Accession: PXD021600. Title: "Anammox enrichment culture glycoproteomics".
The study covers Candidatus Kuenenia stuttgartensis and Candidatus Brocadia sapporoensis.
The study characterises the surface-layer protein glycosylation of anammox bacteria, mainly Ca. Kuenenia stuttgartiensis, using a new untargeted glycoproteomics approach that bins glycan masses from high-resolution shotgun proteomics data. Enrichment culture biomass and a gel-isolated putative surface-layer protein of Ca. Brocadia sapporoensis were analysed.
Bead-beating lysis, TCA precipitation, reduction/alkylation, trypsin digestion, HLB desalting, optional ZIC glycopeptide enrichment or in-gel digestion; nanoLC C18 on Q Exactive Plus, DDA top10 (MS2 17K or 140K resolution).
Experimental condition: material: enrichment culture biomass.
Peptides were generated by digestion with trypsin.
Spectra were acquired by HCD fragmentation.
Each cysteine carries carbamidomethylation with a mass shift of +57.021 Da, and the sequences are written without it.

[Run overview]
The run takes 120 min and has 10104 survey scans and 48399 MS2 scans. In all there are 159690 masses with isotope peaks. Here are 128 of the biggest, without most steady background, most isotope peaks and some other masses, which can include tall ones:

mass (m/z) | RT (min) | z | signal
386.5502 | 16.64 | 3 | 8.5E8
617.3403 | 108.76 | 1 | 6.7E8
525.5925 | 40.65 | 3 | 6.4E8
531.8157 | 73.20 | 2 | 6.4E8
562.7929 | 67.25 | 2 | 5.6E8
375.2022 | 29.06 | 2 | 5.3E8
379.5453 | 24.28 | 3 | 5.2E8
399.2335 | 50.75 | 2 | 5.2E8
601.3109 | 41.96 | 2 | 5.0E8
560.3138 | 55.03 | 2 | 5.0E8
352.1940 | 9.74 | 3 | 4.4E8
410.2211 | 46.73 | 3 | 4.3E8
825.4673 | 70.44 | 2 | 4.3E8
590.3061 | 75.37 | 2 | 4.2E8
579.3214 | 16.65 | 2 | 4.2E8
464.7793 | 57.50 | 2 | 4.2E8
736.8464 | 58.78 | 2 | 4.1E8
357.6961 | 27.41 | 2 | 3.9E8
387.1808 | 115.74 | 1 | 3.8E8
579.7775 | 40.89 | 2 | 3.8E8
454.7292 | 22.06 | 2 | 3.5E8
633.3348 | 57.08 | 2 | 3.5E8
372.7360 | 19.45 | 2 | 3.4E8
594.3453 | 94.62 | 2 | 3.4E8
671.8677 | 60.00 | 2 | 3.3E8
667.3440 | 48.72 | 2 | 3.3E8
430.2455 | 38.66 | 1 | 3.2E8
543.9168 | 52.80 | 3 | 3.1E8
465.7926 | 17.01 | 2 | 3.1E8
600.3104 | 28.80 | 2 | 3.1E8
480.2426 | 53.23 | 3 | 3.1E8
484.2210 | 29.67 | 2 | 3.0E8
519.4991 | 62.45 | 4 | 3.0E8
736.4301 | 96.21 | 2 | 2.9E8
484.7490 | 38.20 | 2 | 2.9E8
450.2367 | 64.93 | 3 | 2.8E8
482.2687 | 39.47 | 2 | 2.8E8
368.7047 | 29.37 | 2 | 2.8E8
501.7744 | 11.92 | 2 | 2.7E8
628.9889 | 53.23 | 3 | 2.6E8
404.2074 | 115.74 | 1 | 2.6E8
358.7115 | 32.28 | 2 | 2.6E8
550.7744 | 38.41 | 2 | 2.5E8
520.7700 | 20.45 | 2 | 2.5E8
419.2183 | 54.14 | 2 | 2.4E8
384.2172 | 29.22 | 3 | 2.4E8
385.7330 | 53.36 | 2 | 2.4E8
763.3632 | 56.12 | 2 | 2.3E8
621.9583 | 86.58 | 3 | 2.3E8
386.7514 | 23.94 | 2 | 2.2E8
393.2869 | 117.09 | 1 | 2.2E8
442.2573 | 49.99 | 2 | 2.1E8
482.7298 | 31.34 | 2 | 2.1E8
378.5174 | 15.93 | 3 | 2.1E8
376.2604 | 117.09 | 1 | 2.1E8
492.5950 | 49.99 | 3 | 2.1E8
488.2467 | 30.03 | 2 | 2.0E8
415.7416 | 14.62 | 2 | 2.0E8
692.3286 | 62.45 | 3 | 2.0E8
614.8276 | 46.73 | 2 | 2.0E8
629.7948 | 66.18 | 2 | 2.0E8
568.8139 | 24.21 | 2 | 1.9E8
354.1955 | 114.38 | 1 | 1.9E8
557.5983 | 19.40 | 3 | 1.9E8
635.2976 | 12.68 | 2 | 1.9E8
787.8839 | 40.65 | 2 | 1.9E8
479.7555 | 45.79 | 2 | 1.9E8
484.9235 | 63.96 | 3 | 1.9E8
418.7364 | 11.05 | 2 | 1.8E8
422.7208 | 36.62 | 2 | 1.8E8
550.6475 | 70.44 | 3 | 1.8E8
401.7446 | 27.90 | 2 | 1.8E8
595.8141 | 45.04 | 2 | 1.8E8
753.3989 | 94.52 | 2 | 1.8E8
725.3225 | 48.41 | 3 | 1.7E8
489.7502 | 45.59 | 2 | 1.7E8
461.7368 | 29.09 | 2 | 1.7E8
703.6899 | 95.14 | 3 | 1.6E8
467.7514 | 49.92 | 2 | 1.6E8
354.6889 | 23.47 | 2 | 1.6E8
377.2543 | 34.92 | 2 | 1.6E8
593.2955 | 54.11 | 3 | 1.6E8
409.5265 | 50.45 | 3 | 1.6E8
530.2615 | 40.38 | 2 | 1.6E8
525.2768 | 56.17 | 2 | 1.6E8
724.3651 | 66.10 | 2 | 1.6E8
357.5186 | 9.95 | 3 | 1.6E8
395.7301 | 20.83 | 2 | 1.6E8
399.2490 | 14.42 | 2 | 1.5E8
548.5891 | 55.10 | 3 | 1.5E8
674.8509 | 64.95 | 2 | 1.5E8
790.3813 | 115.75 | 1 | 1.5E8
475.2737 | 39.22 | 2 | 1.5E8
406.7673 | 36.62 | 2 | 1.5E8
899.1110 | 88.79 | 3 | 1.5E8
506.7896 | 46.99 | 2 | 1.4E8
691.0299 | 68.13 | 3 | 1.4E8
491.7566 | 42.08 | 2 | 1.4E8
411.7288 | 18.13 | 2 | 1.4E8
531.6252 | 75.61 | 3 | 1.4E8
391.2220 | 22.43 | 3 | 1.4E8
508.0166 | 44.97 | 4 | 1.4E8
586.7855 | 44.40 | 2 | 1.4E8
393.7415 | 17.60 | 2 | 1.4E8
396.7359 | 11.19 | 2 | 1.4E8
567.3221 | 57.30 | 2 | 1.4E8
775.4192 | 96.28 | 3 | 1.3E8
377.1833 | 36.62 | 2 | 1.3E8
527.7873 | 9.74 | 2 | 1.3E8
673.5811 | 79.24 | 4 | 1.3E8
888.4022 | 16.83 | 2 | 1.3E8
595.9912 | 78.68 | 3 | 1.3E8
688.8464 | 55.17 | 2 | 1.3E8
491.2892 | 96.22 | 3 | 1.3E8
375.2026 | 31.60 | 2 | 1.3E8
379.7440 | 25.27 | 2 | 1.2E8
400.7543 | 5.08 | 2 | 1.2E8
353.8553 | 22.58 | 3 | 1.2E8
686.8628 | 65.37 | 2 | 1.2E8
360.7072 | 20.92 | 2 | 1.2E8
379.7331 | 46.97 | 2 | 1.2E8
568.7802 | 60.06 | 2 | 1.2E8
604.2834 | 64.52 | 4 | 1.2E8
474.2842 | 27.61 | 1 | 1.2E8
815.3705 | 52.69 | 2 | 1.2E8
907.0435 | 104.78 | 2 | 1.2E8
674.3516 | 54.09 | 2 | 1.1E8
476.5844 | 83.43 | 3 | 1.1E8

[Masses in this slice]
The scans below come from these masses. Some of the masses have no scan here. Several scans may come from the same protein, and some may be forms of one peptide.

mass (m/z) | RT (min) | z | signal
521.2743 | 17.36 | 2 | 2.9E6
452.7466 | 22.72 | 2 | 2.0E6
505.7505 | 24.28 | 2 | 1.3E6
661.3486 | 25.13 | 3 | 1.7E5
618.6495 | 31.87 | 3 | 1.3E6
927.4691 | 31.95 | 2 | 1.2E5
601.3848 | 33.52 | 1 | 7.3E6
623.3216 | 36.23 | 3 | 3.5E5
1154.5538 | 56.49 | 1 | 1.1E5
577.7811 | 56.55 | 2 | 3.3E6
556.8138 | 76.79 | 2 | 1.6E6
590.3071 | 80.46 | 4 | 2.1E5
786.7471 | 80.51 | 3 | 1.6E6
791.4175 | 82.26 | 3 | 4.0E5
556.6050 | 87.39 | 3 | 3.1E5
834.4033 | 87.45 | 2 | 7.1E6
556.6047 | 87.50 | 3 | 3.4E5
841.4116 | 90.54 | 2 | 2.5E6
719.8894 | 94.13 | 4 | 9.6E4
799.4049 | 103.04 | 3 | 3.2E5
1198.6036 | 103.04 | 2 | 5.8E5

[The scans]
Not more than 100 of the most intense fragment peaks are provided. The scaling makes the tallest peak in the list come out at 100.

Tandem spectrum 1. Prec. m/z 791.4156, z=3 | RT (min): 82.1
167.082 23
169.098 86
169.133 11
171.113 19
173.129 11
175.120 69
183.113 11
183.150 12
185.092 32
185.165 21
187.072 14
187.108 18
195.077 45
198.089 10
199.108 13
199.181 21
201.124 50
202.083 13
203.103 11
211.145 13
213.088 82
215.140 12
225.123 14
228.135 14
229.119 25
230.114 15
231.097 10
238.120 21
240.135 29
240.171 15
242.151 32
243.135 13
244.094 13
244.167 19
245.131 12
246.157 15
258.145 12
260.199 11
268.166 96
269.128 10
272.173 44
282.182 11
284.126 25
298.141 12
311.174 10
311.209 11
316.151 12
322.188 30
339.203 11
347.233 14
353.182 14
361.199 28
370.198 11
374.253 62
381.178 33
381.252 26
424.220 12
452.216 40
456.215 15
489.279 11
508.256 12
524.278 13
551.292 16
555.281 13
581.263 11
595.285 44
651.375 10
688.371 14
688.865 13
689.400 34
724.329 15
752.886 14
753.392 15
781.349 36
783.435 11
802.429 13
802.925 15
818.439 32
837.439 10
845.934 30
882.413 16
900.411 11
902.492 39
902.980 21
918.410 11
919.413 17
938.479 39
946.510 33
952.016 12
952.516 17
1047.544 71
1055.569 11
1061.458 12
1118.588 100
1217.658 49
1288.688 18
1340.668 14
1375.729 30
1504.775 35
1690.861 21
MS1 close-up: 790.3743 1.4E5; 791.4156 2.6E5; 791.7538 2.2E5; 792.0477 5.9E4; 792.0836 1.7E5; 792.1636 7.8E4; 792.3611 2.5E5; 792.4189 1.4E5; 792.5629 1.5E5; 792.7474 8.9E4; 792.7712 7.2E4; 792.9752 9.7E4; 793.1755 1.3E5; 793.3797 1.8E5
Top hit: ETAPAVLSVESAVATQESIDKGR(me) [weak, 50%]; else ETAPAVLSVESAVATQESIDK(me)GR [very weak, 30%]
Annotation under the best match:
* 246.16 = y2
* 374.25 = y3
* 489.28 = y4
* 689.40 = y6
* 818.44 = y7
* 946.51 = y8
* 1047.54 = y9
* 524.28 = y9++
* 1118.59 = y10
* 1217.66 = y11
* 1288.69 = y12
* 1375.73 = y13
* 688.37 = y13++
* 1504.78 = y14
* 752.89 = y14++
* 802.43 = y15++
* 1690.86 = y16
* 845.93 = y16++
* 902.49 = y17++
* 952.02 = y18++
* 231.10 = b2
* 213.09 = b2-H2O
* 284.13 = b3-H2O
* 381.18 = b4-H2O
* 452.22 = b5-H2O
* 551.29 = b6-H2O
* 203.10 = a2
* 240.14 = int APA
* 242.15 = int AVA
* 258.15 = int SAV
* 268.17 = int PAV
* 298.14 = int SVE-H2O
* 316.15 = int SVE
* 339.20 = int APAV
* 381.25 = int PAVL
* 753.39 = y14++ isotope
* 802.93 = y15++ isotope
* 952.52 = y18++ isotope

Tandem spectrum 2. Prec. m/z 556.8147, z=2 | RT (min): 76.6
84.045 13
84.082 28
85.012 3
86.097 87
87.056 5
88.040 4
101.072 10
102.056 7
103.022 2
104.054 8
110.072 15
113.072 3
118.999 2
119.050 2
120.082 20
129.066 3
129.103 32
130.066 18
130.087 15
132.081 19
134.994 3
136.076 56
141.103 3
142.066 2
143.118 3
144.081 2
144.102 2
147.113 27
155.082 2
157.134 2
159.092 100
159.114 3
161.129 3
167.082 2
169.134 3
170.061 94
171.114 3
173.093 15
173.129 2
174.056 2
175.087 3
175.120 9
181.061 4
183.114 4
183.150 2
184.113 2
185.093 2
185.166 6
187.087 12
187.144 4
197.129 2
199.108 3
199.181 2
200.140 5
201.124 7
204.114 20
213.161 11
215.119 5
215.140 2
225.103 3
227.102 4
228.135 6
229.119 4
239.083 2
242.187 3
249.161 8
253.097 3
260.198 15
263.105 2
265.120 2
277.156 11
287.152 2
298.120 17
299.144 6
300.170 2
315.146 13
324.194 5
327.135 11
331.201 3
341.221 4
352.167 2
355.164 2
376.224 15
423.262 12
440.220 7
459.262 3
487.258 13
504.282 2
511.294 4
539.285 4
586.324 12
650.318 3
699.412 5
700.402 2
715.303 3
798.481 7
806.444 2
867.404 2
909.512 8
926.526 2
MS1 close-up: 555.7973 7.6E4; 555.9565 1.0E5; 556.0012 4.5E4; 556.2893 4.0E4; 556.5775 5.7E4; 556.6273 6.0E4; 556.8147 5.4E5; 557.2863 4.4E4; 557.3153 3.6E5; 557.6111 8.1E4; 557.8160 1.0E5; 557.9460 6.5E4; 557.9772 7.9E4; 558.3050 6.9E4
Top hit: WQVIYYIK [very strong, 99%]
Annotation:
* 147.11 = y1
* 260.20 = y2
* 423.26 = y3
* 586.32 = y4
* 699.41 = y5
* 798.48 = y6
* 926.53 = y7
* 315.15 = b2
* 129.10 = y1-H2O
* 130.09 = y1-NH3
* 242.19 = y2-H2O
* 909.51 = y7-NH3
* 298.12 = b2-NH3
* 287.15 = a2
* 341.22 = int QVI
* 376.22 = int VIY
* 440.22 = int IYY
* 504.28 = int QVIY
* 539.29 = int VIYY
* 84.05 = immonium Q-NH3
* 84.08 = immonium K-NH3
* 86.10 = immonium L/I
* 101.07 = immonium Q
* 136.08 = immonium Y
* 159.09 = immonium W

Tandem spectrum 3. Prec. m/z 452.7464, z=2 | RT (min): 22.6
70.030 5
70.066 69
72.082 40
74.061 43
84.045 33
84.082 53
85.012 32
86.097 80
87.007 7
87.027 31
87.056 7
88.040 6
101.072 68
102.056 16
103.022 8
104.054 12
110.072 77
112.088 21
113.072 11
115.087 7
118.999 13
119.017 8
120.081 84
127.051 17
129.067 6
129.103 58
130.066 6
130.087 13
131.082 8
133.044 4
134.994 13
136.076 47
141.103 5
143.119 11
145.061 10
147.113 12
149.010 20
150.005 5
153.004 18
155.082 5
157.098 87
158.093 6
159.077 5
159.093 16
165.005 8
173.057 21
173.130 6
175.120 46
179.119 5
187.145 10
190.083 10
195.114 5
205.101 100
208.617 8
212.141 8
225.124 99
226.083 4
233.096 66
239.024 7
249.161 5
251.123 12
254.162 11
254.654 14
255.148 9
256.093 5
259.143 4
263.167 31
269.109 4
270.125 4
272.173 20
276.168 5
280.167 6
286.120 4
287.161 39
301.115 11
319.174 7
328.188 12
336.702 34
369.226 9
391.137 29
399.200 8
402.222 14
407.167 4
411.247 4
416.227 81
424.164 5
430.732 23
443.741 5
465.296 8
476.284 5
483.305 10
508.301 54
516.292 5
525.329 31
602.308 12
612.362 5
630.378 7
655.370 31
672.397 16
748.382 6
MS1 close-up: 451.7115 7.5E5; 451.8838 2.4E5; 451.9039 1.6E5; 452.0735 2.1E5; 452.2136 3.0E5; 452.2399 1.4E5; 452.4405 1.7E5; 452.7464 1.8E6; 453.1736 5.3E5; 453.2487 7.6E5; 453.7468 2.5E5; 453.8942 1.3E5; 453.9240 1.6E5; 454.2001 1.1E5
Top hit: TMFPRPR [very strong, 98%]
Annotation:
* 175.12 = y1
* 272.17 = y2
* 525.33 = y4
* 263.17 = y4++
* 672.40 = y5
* 336.70 = y5++
* 402.22 = y6++
* 233.10 = b2
* 158.09 = y1-NH3
* 254.16 = y2-H2O
* 255.15 = y2-NH3
* 411.25 = y3-NH3
* 508.30 = y4-NH3
* 254.65 = y4-NH3++
* 655.37 = y5-NH3
* 328.19 = y5-NH3++
* 74.06 = a1
* 205.10 = a2
* 443.74 = parent-H2O++
* 70.07 = immonium P
* 104.05 = immonium M
* 112.09 = immonium R-NH3
* 120.08 = immonium F

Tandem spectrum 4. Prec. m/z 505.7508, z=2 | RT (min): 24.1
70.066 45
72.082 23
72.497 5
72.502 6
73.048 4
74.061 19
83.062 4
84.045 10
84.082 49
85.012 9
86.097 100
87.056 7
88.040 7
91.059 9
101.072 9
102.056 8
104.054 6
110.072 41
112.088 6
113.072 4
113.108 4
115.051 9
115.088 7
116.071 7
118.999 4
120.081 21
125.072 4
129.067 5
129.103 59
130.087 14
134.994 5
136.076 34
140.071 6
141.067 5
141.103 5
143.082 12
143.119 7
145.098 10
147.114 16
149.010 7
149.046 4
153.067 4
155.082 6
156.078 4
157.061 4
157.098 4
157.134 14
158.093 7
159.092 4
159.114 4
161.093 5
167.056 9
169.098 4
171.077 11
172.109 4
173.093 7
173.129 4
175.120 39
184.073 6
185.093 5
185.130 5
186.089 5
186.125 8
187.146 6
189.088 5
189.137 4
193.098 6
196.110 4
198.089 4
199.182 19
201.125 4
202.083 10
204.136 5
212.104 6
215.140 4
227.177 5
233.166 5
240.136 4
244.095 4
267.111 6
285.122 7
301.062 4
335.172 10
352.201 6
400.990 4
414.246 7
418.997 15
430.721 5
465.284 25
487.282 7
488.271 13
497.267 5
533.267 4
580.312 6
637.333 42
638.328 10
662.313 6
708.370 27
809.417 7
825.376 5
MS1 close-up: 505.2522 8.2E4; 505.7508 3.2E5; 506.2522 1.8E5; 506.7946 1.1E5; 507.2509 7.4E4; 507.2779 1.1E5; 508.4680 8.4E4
Top hit: GGSTAGDIYR(me) [moderate, 80%]
Annotation:
* 189.14 = y1
* 352.20 = y2
* 465.28 = y3
* 580.31 = y4
* 637.33 = y5
* 708.37 = y6
* 809.42 = y7
* 115.05 = b2
* 202.08 = b3
* 172.11 = y1-NH3
* 335.17 = y2-NH3
* 184.07 = b3-H2O
* 285.12 = b4-H2O
* 87.06 = a2
* 244.10 = int AGD
* 74.06 = immonium T
* 86.10 = immonium L/I
* 88.04 = immonium D
* 136.08 = immonium Y

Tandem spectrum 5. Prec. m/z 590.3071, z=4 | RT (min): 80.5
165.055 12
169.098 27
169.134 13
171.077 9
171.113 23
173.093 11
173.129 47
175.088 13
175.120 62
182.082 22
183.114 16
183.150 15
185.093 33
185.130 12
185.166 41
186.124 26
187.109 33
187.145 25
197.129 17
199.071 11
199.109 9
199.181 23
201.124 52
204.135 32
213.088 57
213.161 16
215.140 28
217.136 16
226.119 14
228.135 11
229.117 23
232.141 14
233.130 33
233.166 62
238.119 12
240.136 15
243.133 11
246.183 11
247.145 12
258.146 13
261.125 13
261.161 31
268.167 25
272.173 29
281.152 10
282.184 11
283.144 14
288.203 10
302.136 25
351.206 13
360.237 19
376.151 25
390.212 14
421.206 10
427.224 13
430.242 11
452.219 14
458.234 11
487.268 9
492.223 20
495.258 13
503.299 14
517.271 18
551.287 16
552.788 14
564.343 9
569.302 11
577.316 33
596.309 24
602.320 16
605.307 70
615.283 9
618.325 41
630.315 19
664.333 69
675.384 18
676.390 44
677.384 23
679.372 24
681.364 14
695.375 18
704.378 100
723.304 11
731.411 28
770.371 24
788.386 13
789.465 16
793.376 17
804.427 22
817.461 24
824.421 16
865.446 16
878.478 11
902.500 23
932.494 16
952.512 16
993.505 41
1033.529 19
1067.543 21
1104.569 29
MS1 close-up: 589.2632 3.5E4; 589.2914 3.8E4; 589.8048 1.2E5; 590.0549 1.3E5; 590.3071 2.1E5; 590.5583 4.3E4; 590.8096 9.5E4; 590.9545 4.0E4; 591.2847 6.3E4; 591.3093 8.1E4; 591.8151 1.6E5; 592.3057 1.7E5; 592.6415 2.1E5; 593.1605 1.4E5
Top hit: ETAPAVLSVESAVATQESIDKGR [strong, 90%]
Annotation:
* 175.12 = y1
* 232.14 = y2
* 360.24 = y3
* 675.38 = y6
* 804.43 = y7
* 932.49 = y8
* 1033.53 = y9
* 517.27 = y9++
* 1104.57 = y10
* 552.79 = y10++
* 602.32 = y11++
* 681.36 = y13++
* 302.14 = b3
* 569.30 = b6
* 458.23 = y4-NH3
* 213.09 = b2-H2O
* 452.22 = b5-H2O
* 551.29 = b6-H2O

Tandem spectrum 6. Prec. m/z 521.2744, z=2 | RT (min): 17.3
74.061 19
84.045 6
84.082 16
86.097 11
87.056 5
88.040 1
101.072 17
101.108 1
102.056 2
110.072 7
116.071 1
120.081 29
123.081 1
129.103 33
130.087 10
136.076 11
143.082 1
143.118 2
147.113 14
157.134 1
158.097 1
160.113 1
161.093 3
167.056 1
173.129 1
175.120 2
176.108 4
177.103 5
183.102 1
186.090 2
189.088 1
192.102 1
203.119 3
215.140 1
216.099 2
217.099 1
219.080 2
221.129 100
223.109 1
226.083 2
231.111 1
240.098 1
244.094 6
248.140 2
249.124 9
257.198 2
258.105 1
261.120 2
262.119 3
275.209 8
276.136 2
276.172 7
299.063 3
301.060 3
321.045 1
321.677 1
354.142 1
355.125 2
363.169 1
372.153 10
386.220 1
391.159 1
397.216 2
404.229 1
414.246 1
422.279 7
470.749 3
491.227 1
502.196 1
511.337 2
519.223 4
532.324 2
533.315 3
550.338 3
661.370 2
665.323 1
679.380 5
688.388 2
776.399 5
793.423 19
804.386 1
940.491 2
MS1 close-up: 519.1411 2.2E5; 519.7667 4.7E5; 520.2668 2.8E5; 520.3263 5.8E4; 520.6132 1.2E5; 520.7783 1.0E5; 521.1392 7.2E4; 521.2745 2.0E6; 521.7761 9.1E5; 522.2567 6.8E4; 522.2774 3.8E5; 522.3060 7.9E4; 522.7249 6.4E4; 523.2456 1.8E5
Top hit: TFNEQFKK [very strong, 99%]
Annotation:
* 147.11 = y1
* 275.21 = y2
* 422.28 = y3
* 550.34 = y4
* 679.38 = y5
* 793.42 = y6
* 397.22 = y6++
* 940.49 = y7
* 470.75 = y7++
* 249.12 = b2
* 363.17 = b3
* 129.10 = y1-H2O
* 130.09 = y1-NH3
* 257.20 = y2-H2O
* 532.32 = y4-H2O
* 533.32 = y4-NH3
* 661.37 = y5-H2O
* 776.40 = y6-NH3
* 231.11 = b2-H2O
* 74.06 = a1
* 221.13 = a2
* 216.10 = int NE-CO
* 226.08 = int NE-H2O
* 244.09 = int NE
* 248.14 = int QF-CO
* 262.12 = int FN
* 276.14 = int QF
* 276.17 = int FK
* 354.14 = int NEQ-H2O
* 372.15 = int NEQ
* 404.23 = int QFK
* 519.22 = int FNEQ
* 84.05 = immonium E-H2O
* 84.08 = immonium K-NH3
* 87.06 = immonium N
* 101.07 = immonium Q
* 101.11 = immonium K
* 102.06 = immonium E
* 120.08 = immonium F

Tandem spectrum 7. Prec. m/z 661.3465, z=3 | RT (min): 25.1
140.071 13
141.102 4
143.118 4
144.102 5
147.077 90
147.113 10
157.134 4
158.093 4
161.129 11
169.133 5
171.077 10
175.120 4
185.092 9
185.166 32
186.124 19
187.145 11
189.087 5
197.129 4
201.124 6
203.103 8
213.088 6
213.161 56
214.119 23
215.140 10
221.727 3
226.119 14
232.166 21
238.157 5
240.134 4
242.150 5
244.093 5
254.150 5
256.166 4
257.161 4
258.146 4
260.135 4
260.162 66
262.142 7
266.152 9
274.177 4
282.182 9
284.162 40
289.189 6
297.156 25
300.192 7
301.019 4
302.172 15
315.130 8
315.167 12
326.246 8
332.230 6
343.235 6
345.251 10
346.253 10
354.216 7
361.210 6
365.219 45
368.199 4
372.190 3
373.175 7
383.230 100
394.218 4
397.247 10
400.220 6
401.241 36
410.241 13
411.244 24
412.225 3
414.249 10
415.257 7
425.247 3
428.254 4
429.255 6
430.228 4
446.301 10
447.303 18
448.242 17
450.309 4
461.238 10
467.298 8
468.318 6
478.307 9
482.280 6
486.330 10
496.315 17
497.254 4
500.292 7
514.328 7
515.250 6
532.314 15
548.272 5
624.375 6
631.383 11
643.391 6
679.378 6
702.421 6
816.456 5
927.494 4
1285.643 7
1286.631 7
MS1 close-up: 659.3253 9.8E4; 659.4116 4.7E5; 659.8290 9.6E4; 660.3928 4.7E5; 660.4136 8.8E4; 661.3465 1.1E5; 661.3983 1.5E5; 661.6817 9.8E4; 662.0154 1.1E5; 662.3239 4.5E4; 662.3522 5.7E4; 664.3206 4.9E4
Top hit: ETPQKLPEDQNAVAEGKK [strong, 90%]
Annotation:
* 147.11 = y1
* 332.23 = y3
* 532.31 = y5
* 631.38 = y6
* 702.42 = y7
* 816.46 = y8
* 1285.64 = y12
* 258.15 = y5-NH3++
* 400.22 = y8-NH3++
* 927.49 = y9-NH3
* 213.09 = b2-H2O
* 679.38 = b6-H2O
* 203.10 = a2

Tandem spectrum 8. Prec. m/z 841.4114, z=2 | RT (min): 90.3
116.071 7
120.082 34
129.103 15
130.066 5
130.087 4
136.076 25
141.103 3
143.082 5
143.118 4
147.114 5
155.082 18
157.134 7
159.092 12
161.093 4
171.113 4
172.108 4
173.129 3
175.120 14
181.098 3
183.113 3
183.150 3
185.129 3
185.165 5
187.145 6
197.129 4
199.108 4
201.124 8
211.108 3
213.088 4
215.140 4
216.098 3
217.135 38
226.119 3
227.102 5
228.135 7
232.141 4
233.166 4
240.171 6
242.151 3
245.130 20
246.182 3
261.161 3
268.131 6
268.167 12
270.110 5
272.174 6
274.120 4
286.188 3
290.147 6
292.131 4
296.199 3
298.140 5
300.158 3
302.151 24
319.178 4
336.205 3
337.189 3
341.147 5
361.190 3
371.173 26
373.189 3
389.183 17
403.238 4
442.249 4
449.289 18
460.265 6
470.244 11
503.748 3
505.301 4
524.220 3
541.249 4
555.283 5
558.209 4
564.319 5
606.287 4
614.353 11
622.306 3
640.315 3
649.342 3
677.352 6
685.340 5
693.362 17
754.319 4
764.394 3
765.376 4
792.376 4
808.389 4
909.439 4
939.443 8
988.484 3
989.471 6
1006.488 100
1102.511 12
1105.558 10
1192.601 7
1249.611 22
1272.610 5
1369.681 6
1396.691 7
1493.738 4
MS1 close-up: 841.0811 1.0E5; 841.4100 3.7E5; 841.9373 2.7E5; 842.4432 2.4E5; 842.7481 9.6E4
Top hit: STPFGSVPTDEDLFR(me) [moderate, 65%]
Annotation:
* 336.21 = y2
* 449.29 = y3
* 564.32 = y4
* 693.36 = y5
* 808.39 = y6
* 909.44 = y7
* 1006.49 = y8
* 503.75 = y8++
* 1105.56 = y9
* 1192.60 = y10
* 1249.61 = y11
* 1396.69 = y12
* 1493.74 = y13
* 989.47 = b10
* 172.11 = y1-NH3
* 319.18 = y2-NH3
* 988.48 = y8-H2O
* 268.13 = b3-H2O
* 161.09 = a2
* 274.12 = int FGS-H2O
* 292.13 = int FGS
* 302.15 = int PFG
* 389.18 = int PFGS
* 558.21 = int PTDED
* 120.08 = immonium F

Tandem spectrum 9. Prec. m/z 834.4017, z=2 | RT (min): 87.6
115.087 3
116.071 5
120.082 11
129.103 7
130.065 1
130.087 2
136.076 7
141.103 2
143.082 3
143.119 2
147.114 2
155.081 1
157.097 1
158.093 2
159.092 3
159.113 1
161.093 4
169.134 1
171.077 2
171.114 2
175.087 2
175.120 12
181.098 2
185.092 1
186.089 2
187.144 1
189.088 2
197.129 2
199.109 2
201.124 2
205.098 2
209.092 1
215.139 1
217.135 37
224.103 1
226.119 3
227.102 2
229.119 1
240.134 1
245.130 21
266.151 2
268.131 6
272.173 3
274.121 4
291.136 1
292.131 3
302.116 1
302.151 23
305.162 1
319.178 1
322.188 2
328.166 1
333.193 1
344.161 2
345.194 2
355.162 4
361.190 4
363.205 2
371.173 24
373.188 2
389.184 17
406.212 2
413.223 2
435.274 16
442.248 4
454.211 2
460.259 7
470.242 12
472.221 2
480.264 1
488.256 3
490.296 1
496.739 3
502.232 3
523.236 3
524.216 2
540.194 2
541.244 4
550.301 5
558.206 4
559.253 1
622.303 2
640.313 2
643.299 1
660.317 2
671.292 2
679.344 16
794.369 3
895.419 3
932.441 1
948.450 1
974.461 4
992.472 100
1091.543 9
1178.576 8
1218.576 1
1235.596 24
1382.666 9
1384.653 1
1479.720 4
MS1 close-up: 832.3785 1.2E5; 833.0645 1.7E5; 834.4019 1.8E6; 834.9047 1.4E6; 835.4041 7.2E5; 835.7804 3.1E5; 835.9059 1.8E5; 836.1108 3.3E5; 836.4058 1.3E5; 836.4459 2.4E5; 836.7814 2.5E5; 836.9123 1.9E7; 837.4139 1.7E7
Top hit: STPFGSVPTDEDLFR [very strong, 99%]
Annotation:
* 175.12 = y1
* 322.19 = y2
* 435.27 = y3
* 550.30 = y4
* 679.34 = y5
* 794.37 = y6
* 895.42 = y7
* 992.47 = y8
* 496.74 = y8++
* 1091.54 = y9
* 1178.58 = y10
* 1235.60 = y11
* 1382.67 = y12
* 1479.72 = y13
* 189.09 = b2
* 158.09 = y1-NH3
* 305.16 = y2-NH3
* 974.46 = y8-H2O
* 1218.58 = y11-NH3
* 171.08 = b2-H2O
* 268.13 = b3-H2O
* 472.22 = b5-H2O
* 559.25 = b6-H2O
* 161.09 = a2
* 169.13 = int VP-CO
* 171.11 = int TP-CO
* 181.10 = int TP-H2O
* 197.13 = int VP
* 199.11 = int TP
* 201.12 = int DL-CO
* 205.10 = int FG
* 217.14 = int PF-CO
* 229.12 = int DL
* 245.13 = int PF
* 274.12 = int FGS-H2O
* 292.13 = int FGS
* 302.15 = int PFG
* 389.18 = int PFGS
* 488.26 = int PFGSV
* 558.21 = int PTDED
* 671.29 = int PTDEDL
* 120.08 = immonium F

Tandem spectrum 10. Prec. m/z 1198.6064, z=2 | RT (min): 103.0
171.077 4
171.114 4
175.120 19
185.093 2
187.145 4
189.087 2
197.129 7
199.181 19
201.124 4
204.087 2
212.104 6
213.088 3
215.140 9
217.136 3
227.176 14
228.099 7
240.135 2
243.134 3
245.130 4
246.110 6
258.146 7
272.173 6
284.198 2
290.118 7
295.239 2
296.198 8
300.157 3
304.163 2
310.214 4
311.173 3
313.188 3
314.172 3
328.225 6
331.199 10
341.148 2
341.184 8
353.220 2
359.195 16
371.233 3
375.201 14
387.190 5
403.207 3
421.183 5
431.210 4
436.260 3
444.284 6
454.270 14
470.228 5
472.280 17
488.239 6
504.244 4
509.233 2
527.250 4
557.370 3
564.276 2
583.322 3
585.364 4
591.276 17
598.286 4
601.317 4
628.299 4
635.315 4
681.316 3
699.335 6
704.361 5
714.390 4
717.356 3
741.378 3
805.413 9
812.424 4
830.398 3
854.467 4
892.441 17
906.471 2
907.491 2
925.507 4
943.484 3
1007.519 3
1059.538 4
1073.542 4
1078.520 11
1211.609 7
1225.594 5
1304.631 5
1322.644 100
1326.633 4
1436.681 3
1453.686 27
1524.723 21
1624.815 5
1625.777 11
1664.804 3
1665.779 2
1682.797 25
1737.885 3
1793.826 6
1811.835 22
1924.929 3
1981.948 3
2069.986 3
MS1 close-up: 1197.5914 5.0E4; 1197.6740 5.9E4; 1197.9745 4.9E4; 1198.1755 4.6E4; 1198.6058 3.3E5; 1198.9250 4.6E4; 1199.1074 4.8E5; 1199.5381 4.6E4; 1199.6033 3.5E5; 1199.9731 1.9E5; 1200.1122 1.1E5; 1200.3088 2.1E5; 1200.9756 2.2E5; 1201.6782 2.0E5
Top hit: IITSGIEGTAMPFWSTISEAER [strong, 90%]
Annotation:
* 175.12 = y1
* 304.16 = y2
* 375.20 = y3
* 504.24 = y4
* 591.28 = y5
* 704.36 = y6
* 805.41 = y7
* 892.44 = y8
* 1078.52 = y9
* 1225.59 = y10
* 1322.64 = y11
* 1453.69 = y12
* 1524.72 = y13
* 1625.78 = y14
* 1682.80 = y15
* 1811.84 = y16
* 1924.93 = y17
* 1981.95 = y18
* 227.18 = b2
* 328.23 = b3
* 472.28 = b5
* 585.36 = b6
* 1304.63 = y11-H2O
* 1665.78 = y15-NH3
* 1793.83 = y16-H2O
* 310.21 = b3-H2O
* 454.27 = b5-H2O
* 854.47 = b9-H2O
* 925.51 = b10-H2O
* 199.18 = a2
* 444.28 = a5
* 557.37 = a6
* 171.08 = int TS-H2O
* 171.11 = int GI
* 187.15 = int IT-CO
* 189.09 = int TS
* 197.13 = int IT-H2O
* 201.12 = int IS
* 215.14 = int IT
* 217.14 = int PF-CO
* 228.10 = int TSG-H2O
* 240.14 = int SGI-H2O
* 243.13 = int IE
* 245.13 = int PF
* 246.11 = int TSG
* 258.15 = int SGI
* 300.16 = int GIE
* 359.20 = int ITSG
* 387.19 = int SGIE
* 431.21 = int PFW

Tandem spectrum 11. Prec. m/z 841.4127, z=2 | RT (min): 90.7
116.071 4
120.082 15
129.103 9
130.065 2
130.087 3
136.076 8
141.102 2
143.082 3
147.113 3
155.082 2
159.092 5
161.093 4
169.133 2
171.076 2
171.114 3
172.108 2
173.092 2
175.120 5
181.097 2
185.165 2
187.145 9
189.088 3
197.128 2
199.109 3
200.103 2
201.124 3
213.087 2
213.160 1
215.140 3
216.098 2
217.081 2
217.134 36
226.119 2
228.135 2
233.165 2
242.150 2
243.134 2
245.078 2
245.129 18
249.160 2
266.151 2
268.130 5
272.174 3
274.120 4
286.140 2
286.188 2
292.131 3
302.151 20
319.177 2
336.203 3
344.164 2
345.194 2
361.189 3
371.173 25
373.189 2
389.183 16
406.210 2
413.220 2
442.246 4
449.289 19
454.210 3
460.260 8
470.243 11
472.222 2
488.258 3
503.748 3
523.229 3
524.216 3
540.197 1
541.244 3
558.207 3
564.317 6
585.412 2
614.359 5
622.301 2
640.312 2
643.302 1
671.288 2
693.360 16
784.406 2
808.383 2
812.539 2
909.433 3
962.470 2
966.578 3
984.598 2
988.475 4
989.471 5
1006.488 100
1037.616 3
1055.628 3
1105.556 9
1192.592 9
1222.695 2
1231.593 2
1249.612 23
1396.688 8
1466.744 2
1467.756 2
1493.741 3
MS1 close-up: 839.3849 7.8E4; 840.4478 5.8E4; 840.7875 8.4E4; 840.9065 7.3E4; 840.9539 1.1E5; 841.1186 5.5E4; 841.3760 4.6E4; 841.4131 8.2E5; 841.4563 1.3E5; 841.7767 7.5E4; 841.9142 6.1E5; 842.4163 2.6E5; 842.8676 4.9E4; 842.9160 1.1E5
Against scan 9, the neutral mass is about 14.02 Da heavier. Shared peaks include scan 9's b2. Moved by the same mass: scan 9's y2 to 336.20, y3 to 449.29, y4 to 564.32, y5 to 693.36, y6 to 808.38.
Top hit: STPFGSVPTDEDLFR(me) [moderate, 65%]
Annotation:
* 336.20 = y2
* 449.29 = y3
* 564.32 = y4
* 693.36 = y5
* 808.38 = y6
* 909.43 = y7
* 1006.49 = y8
* 503.75 = y8++
* 1105.56 = y9
* 1192.59 = y10
* 1249.61 = y11
* 1396.69 = y12
* 1493.74 = y13
* 189.09 = b2
* 286.14 = b3
* 989.47 = b10
* 172.11 = y1-NH3
* 319.18 = y2-NH3
* 988.48 = y8-H2O
* 1231.59 = y11-H2O
* 171.08 = b2-H2O
* 268.13 = b3-H2O
* 472.22 = b5-H2O
* 161.09 = a2
* 169.13 = int VP-CO
* 171.11 = int TP-CO
* 181.10 = int TP-H2O
* 197.13 = int VP
* 199.11 = int TP
* 217.08 = int TD
* 217.13 = int PF-CO
* 245.08 = int DE
* 245.13 = int PF
* 274.12 = int FGS-H2O
* 292.13 = int FGS
* 302.15 = int PFG
* 389.18 = int PFGS
* 558.21 = int PTDED
* 671.29 = int PTDEDL
* 120.08 = immonium F

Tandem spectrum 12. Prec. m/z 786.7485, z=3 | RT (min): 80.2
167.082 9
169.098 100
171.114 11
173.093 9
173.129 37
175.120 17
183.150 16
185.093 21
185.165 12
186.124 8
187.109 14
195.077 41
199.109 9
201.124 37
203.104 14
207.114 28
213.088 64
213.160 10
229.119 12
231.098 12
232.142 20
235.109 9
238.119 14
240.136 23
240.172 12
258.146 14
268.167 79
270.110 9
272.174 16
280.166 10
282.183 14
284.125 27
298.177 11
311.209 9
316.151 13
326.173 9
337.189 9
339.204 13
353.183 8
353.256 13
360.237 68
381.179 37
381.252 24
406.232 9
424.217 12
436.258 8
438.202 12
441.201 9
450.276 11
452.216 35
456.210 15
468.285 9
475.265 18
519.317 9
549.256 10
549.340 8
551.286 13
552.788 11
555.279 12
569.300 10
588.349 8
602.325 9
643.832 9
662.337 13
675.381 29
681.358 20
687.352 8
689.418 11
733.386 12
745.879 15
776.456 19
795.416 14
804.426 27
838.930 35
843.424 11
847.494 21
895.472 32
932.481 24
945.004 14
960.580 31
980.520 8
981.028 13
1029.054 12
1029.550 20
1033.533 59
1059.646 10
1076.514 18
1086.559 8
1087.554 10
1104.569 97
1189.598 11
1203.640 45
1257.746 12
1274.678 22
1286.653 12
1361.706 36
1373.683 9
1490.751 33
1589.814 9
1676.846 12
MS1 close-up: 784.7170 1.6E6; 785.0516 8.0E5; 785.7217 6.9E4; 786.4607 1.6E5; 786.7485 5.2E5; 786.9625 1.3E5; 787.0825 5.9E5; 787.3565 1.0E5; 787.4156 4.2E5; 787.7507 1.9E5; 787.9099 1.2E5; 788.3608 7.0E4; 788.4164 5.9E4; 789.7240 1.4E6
Same neutral mass as scan 5, at another charge and at about the same time. Shared peaks include that scan's y6, y7, y8, y9, y10, y10++, y11++ and y13++.
Top hit: ETAPAVLSVESAVATQESIDKGR [very strong, 99%]
Annotation:
* 175.12 = y1
* 232.14 = y2
* 360.24 = y3
* 475.27 = y4
* 588.35 = y5
* 675.38 = y6
* 804.43 = y7
* 932.48 = y8
* 1033.53 = y9
* 1104.57 = y10
* 552.79 = y10++
* 1203.64 = y11
* 602.33 = y11++
* 1274.68 = y12
* 1361.71 = y13
* 681.36 = y13++
* 1490.75 = y14
* 745.88 = y14++
* 1589.81 = y15
* 795.42 = y15++
* 1676.85 = y16
* 838.93 = y16++
* 895.47 = y17++
* 945.00 = y18++
* 980.52 = y19++
* 1029.05 = y20++
* 231.10 = b2
* 569.30 = b6
* 1086.56 = y10-H2O
* 213.09 = b2-H2O
* 284.13 = b3-H2O
* 381.18 = b4-H2O
* 452.22 = b5-H2O
* 551.29 = b6-H2O
* 203.10 = a2
* 169.10 = int AP
* 171.11 = int AV
* 173.09 = int TA
* 173.13 = int LS-CO
* 185.17 = int VL-CO
* 186.12 = int KG
* 187.11 = int SV
* 201.12 = int LS
* 213.16 = int VL
* 229.12 = int VE
* 240.14 = int APA
* 258.15 = int SAV
* 268.17 = int PAV
* 316.15 = int SVE
* 339.20 = int APAV
* 381.25 = int PAVL
* 468.29 = int PAVLS
* 981.03 = y19++ isotope
* 1029.55 = y20++ isotope
* 1087.55 = y10-H2O isotope

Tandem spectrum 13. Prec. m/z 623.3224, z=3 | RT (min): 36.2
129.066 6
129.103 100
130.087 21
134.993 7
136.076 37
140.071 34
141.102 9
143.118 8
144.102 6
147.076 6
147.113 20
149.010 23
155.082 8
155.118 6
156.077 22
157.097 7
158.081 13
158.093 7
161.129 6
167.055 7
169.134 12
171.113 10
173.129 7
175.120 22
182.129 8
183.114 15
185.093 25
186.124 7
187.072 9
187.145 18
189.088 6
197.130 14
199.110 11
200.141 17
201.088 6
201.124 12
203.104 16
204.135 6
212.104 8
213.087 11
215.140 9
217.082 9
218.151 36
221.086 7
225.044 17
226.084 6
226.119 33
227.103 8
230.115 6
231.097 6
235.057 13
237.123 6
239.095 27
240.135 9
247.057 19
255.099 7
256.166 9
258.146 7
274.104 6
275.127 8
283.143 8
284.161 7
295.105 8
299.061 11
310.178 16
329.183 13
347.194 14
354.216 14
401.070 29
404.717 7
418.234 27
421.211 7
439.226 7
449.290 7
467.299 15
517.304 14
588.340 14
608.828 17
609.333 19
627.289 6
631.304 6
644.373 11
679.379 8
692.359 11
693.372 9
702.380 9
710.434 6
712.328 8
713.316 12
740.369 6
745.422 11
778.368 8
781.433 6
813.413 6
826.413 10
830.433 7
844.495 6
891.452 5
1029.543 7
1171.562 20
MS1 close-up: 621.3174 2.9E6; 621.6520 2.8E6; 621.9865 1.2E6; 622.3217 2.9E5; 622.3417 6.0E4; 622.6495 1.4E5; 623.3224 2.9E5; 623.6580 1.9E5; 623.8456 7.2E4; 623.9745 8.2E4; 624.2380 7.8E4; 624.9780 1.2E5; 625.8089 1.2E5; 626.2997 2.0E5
Against scan 7, this peptide measures about 114.07 Da lighter. The peaks in common include scan 7's y1. Shifted by that mass: scan 7's y5 to 418.23 (y4 here), y6 to 517.30 (y5 here), y7 to 588.34 (y6 here), y8 to 702.38 (y7 here), y12 to 1171.56 (y11 here).
Top hit: ETPQKLPEDQNAVAE(me)GK [moderate, 75%]
Annotation:
* 147.11 = y1
* 204.14 = y2
* 347.19 = y3
* 418.23 = y4
* 517.30 = y5
* 588.34 = y6
* 702.38 = y7
* 830.43 = y8
* 1171.56 = y11
* 231.10 = b2
* 129.10 = y1-H2O
* 130.09 = y1-NH3
* 186.12 = y2-H2O
* 329.18 = y3-H2O
* 813.41 = y8-NH3
* 213.09 = b2-H2O
* 679.38 = b6-H2O
* 203.10 = a2

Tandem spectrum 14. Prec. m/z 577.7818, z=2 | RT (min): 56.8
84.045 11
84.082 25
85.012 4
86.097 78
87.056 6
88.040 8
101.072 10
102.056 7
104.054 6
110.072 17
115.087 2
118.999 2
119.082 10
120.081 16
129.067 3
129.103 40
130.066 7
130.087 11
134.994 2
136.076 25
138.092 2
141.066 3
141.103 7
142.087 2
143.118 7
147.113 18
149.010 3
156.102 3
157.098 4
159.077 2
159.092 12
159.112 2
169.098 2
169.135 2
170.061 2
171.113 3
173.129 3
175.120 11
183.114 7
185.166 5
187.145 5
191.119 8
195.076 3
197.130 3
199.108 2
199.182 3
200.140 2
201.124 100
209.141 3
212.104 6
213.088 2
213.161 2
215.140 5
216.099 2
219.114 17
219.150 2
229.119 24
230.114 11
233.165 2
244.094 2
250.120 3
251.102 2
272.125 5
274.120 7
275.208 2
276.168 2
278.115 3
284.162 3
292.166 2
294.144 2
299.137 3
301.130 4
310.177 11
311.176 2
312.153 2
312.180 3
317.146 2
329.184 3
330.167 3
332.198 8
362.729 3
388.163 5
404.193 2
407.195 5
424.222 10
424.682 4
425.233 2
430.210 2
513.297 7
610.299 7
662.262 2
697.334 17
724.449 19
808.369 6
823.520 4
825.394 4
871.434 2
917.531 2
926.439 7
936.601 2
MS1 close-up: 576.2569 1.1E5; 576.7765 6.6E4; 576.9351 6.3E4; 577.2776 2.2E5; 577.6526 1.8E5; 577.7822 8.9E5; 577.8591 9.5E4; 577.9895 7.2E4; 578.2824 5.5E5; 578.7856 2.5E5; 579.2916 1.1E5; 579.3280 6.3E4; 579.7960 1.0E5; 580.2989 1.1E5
Top hit: DLTQSWNYK [very strong, 99%]
Annotation:
* 147.11 = y1
* 310.18 = y2
* 424.22 = y3
* 610.30 = y4
* 697.33 = y5
* 825.39 = y6
* 926.44 = y7
* 229.12 = b2
* 330.17 = b3
* 129.10 = y1-H2O
* 130.09 = y1-NH3
* 292.17 = y2-H2O
* 407.20 = y3-NH3
* 808.37 = y6-NH3
* 404.19 = y6-H2O++
* 312.15 = b3-H2O
* 88.04 = a1
* 201.12 = a2
* 187.15 = int LT-CO
* 197.13 = int LT-H2O
* 212.10 = int TQ-H2O
* 215.14 = int LT
* 216.10 = int QS
* 230.11 = int TQ
* 250.12 = int NY-CO
* 274.12 = int SW
* 278.12 = int NY
* 299.14 = int TQS-H2O
* 301.13 = int WN
* 317.15 = int TQS
* 388.16 = int SWN
* 84.05 = immonium Q-NH3
* 84.08 = immonium K-NH3
* 86.10 = immonium L/I
* 87.06 = immonium N
* 101.07 = immonium Q
* 136.08 = immonium Y
* 159.09 = immonium W

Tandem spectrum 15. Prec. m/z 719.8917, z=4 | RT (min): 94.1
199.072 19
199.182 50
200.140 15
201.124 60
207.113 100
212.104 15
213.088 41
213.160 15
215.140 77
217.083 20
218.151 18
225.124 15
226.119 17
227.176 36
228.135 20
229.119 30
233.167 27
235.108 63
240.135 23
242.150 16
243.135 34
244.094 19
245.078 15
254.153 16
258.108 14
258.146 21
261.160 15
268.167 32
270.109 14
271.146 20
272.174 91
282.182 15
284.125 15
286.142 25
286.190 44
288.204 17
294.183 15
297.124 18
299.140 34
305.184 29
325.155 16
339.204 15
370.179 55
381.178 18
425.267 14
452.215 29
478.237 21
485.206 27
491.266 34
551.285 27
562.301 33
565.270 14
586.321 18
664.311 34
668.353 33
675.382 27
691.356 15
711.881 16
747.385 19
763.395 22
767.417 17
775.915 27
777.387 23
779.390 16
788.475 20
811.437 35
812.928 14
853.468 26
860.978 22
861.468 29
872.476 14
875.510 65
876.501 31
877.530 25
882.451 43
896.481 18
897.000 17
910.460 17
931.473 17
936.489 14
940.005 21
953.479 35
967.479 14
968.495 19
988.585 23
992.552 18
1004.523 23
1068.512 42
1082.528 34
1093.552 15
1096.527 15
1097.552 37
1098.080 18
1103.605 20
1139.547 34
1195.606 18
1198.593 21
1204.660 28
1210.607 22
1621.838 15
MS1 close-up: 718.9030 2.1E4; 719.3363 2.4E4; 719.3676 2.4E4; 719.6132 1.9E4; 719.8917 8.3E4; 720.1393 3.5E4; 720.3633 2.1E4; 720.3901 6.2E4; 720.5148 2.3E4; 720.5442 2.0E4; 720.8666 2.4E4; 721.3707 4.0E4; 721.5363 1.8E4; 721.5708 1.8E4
Top hit: ETAPAVLSVESAVATQESIDKGRELFK as its M+1 isotope [strong, 90%]
Annotation:
* 294.18 = y2
* 877.53 = y7
* 992.55 = y8
* 775.92 = y13++
* 1621.84 = y14
* 811.44 = y14++
* 860.98 = y15++
* 896.48 = y16++
* 940.01 = y17++
* 1004.52 = y18++
* 1097.55 = y20++
* 910.46 = b26+++
* 675.38 = y5-NH3
* 931.47 = y17-NH3++
* 213.09 = b2-H2O
* 284.13 = b3-H2O
* 381.18 = b4-H2O
* 452.22 = b5-H2O
* 551.29 = b6-H2O

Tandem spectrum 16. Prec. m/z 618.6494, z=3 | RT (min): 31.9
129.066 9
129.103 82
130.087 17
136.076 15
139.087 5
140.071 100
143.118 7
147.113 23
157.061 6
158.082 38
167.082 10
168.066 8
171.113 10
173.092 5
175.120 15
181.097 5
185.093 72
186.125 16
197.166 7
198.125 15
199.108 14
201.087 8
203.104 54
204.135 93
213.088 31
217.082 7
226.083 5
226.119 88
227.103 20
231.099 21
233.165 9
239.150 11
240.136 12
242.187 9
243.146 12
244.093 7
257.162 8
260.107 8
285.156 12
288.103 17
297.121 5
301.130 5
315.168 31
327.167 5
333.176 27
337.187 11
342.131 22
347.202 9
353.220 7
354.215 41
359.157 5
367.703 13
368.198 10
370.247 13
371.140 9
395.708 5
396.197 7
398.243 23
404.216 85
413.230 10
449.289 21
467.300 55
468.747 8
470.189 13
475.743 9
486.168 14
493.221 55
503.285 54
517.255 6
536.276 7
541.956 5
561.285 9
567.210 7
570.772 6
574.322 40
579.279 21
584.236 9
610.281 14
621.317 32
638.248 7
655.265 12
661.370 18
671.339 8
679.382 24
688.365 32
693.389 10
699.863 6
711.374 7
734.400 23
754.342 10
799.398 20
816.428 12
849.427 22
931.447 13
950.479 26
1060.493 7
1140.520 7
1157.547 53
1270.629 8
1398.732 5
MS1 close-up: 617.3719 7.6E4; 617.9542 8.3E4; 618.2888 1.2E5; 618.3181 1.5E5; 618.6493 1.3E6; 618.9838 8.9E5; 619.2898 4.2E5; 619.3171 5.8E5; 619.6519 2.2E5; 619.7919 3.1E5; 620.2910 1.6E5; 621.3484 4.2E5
Against scan 7, the neutral mass is about 128.09 Da lighter. The peaks in common include scan 7's y1. Moved by the same mass: scan 7's y3 to 204.14 (y2 here), y5 to 404.22 (y4 here), y6 to 503.29 (y5 here), y7 to 574.32 (y6 here), y8 to 688.37 (y7 here).
Top hit: ETPQKLPEDQNAVAEGK [very strong, 99%]
Annotation:
* 147.11 = y1
* 204.14 = y2
* 333.18 = y3
* 404.22 = y4
* 503.29 = y5
* 574.32 = y6
* 688.37 = y7
* 816.43 = y8
* 931.45 = y9
* 1060.49 = y10
* 1157.55 = y11
* 579.28 = y11++
* 1270.63 = y12
* 1398.73 = y13
* 699.86 = y13++
* 541.96 = y15+++
* 231.10 = b2
* 129.10 = y1-H2O
* 130.09 = y1-NH3
* 186.13 = y2-H2O
* 315.17 = y3-H2O
* 671.34 = y7-NH3
* 799.40 = y8-NH3
* 1140.52 = y11-NH3
* 213.09 = b2-H2O
* 679.38 = b6-H2O
* 203.10 = a2
* 285.16 = int NAV
* 327.17 = int TPQ
* 342.13 = int PED
* 354.22 = int PQK
* 370.25 = int QKL
* 467.30 = int PQKL
* 470.19 = int PEDQ
* 584.24 = int PEDQN

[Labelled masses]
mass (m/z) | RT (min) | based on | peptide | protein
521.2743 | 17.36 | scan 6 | TFNEQFKK | Hypothetical (Diheme) protein (Q1PZE8)
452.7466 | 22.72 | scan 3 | TMFPRPR | Hypothetical (Diheme) protein (Q1PZE8)
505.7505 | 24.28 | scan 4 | GGSTAGDIYR(me) (uncertain) | Hypothetical (Diheme) protein (Q1PZE8), if the peptide is right
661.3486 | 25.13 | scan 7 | ETPQKLPEDQNAVAEGKK | Hypothetical (Diheme) protein (Q1PZE8)
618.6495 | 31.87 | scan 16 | ETPQKLPEDQNAVAEGK | Hypothetical (Diheme) protein (Q1PZE8)
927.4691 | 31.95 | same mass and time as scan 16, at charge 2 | ETPQKLPEDQNAVAEGK | Hypothetical (Diheme) protein (Q1PZE8)
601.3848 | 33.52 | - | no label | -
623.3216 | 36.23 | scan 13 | ETPQKLPEDQNAVAE(me)GK (uncertain) | Hypothetical (Diheme) protein (Q1PZE8), if the peptide is right
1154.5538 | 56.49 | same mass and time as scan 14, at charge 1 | DLTQSWNYK | Hypothetical (Diheme) protein (Q1PZE8)
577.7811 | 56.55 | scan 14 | DLTQSWNYK | Hypothetical (Diheme) protein (Q1PZE8)
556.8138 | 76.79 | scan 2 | WQVIYYIK | Hypothetical (Diheme) protein (Q1PZE8)
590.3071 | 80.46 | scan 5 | ETAPAVLSVESAVATQESIDKGR | Hypothetical (Diheme) protein (Q1PZE8)
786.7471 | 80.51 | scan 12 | ETAPAVLSVESAVATQESIDKGR | Hypothetical (Diheme) protein (Q1PZE8)
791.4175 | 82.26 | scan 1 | ETAPAVLSVESAVATQESIDKGR(me) (uncertain) | Hypothetical (Diheme) protein (Q1PZE8), if the peptide is right
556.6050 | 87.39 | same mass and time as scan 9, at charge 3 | STPFGSVPTDEDLFR | Hypothetical (Diheme) protein (Q1PZE8)
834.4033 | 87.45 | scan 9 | STPFGSVPTDEDLFR | Hypothetical (Diheme) protein (Q1PZE8)
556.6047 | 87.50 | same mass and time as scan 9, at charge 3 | STPFGSVPTDEDLFR | Hypothetical (Diheme) protein (Q1PZE8)
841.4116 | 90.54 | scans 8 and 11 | STPFGSVPTDEDLFR(me) (uncertain) | Hypothetical (Diheme) protein (Q1PZE8), if the peptide is right
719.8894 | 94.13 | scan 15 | ETAPAVLSVESAVATQESIDKGRELFK as its M+1 isotope | Hypothetical (Diheme) protein (Q1PZE8)
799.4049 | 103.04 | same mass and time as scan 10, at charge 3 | IITSGIEGTAMPFWSTISEAER | Hypothetical (Diheme) protein (Q1PZE8)
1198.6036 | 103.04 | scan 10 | IITSGIEGTAMPFWSTISEAER | Hypothetical (Diheme) protein (Q1PZE8)

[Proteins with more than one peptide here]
- Scans 2, 3, 5, 6, 7, 9, 10, 12, 14, 15 and 16: 10 peptides of Hypothetical (Diheme) protein (KsCSTR_07910, Q1PZE8, Kuenenia stuttgartiensis). These scans cover residues 45-62, 85-91, 102-181 and 215-223 of its 535 residues. Scans 1, 4, 8, 11 and 13 may belong here too.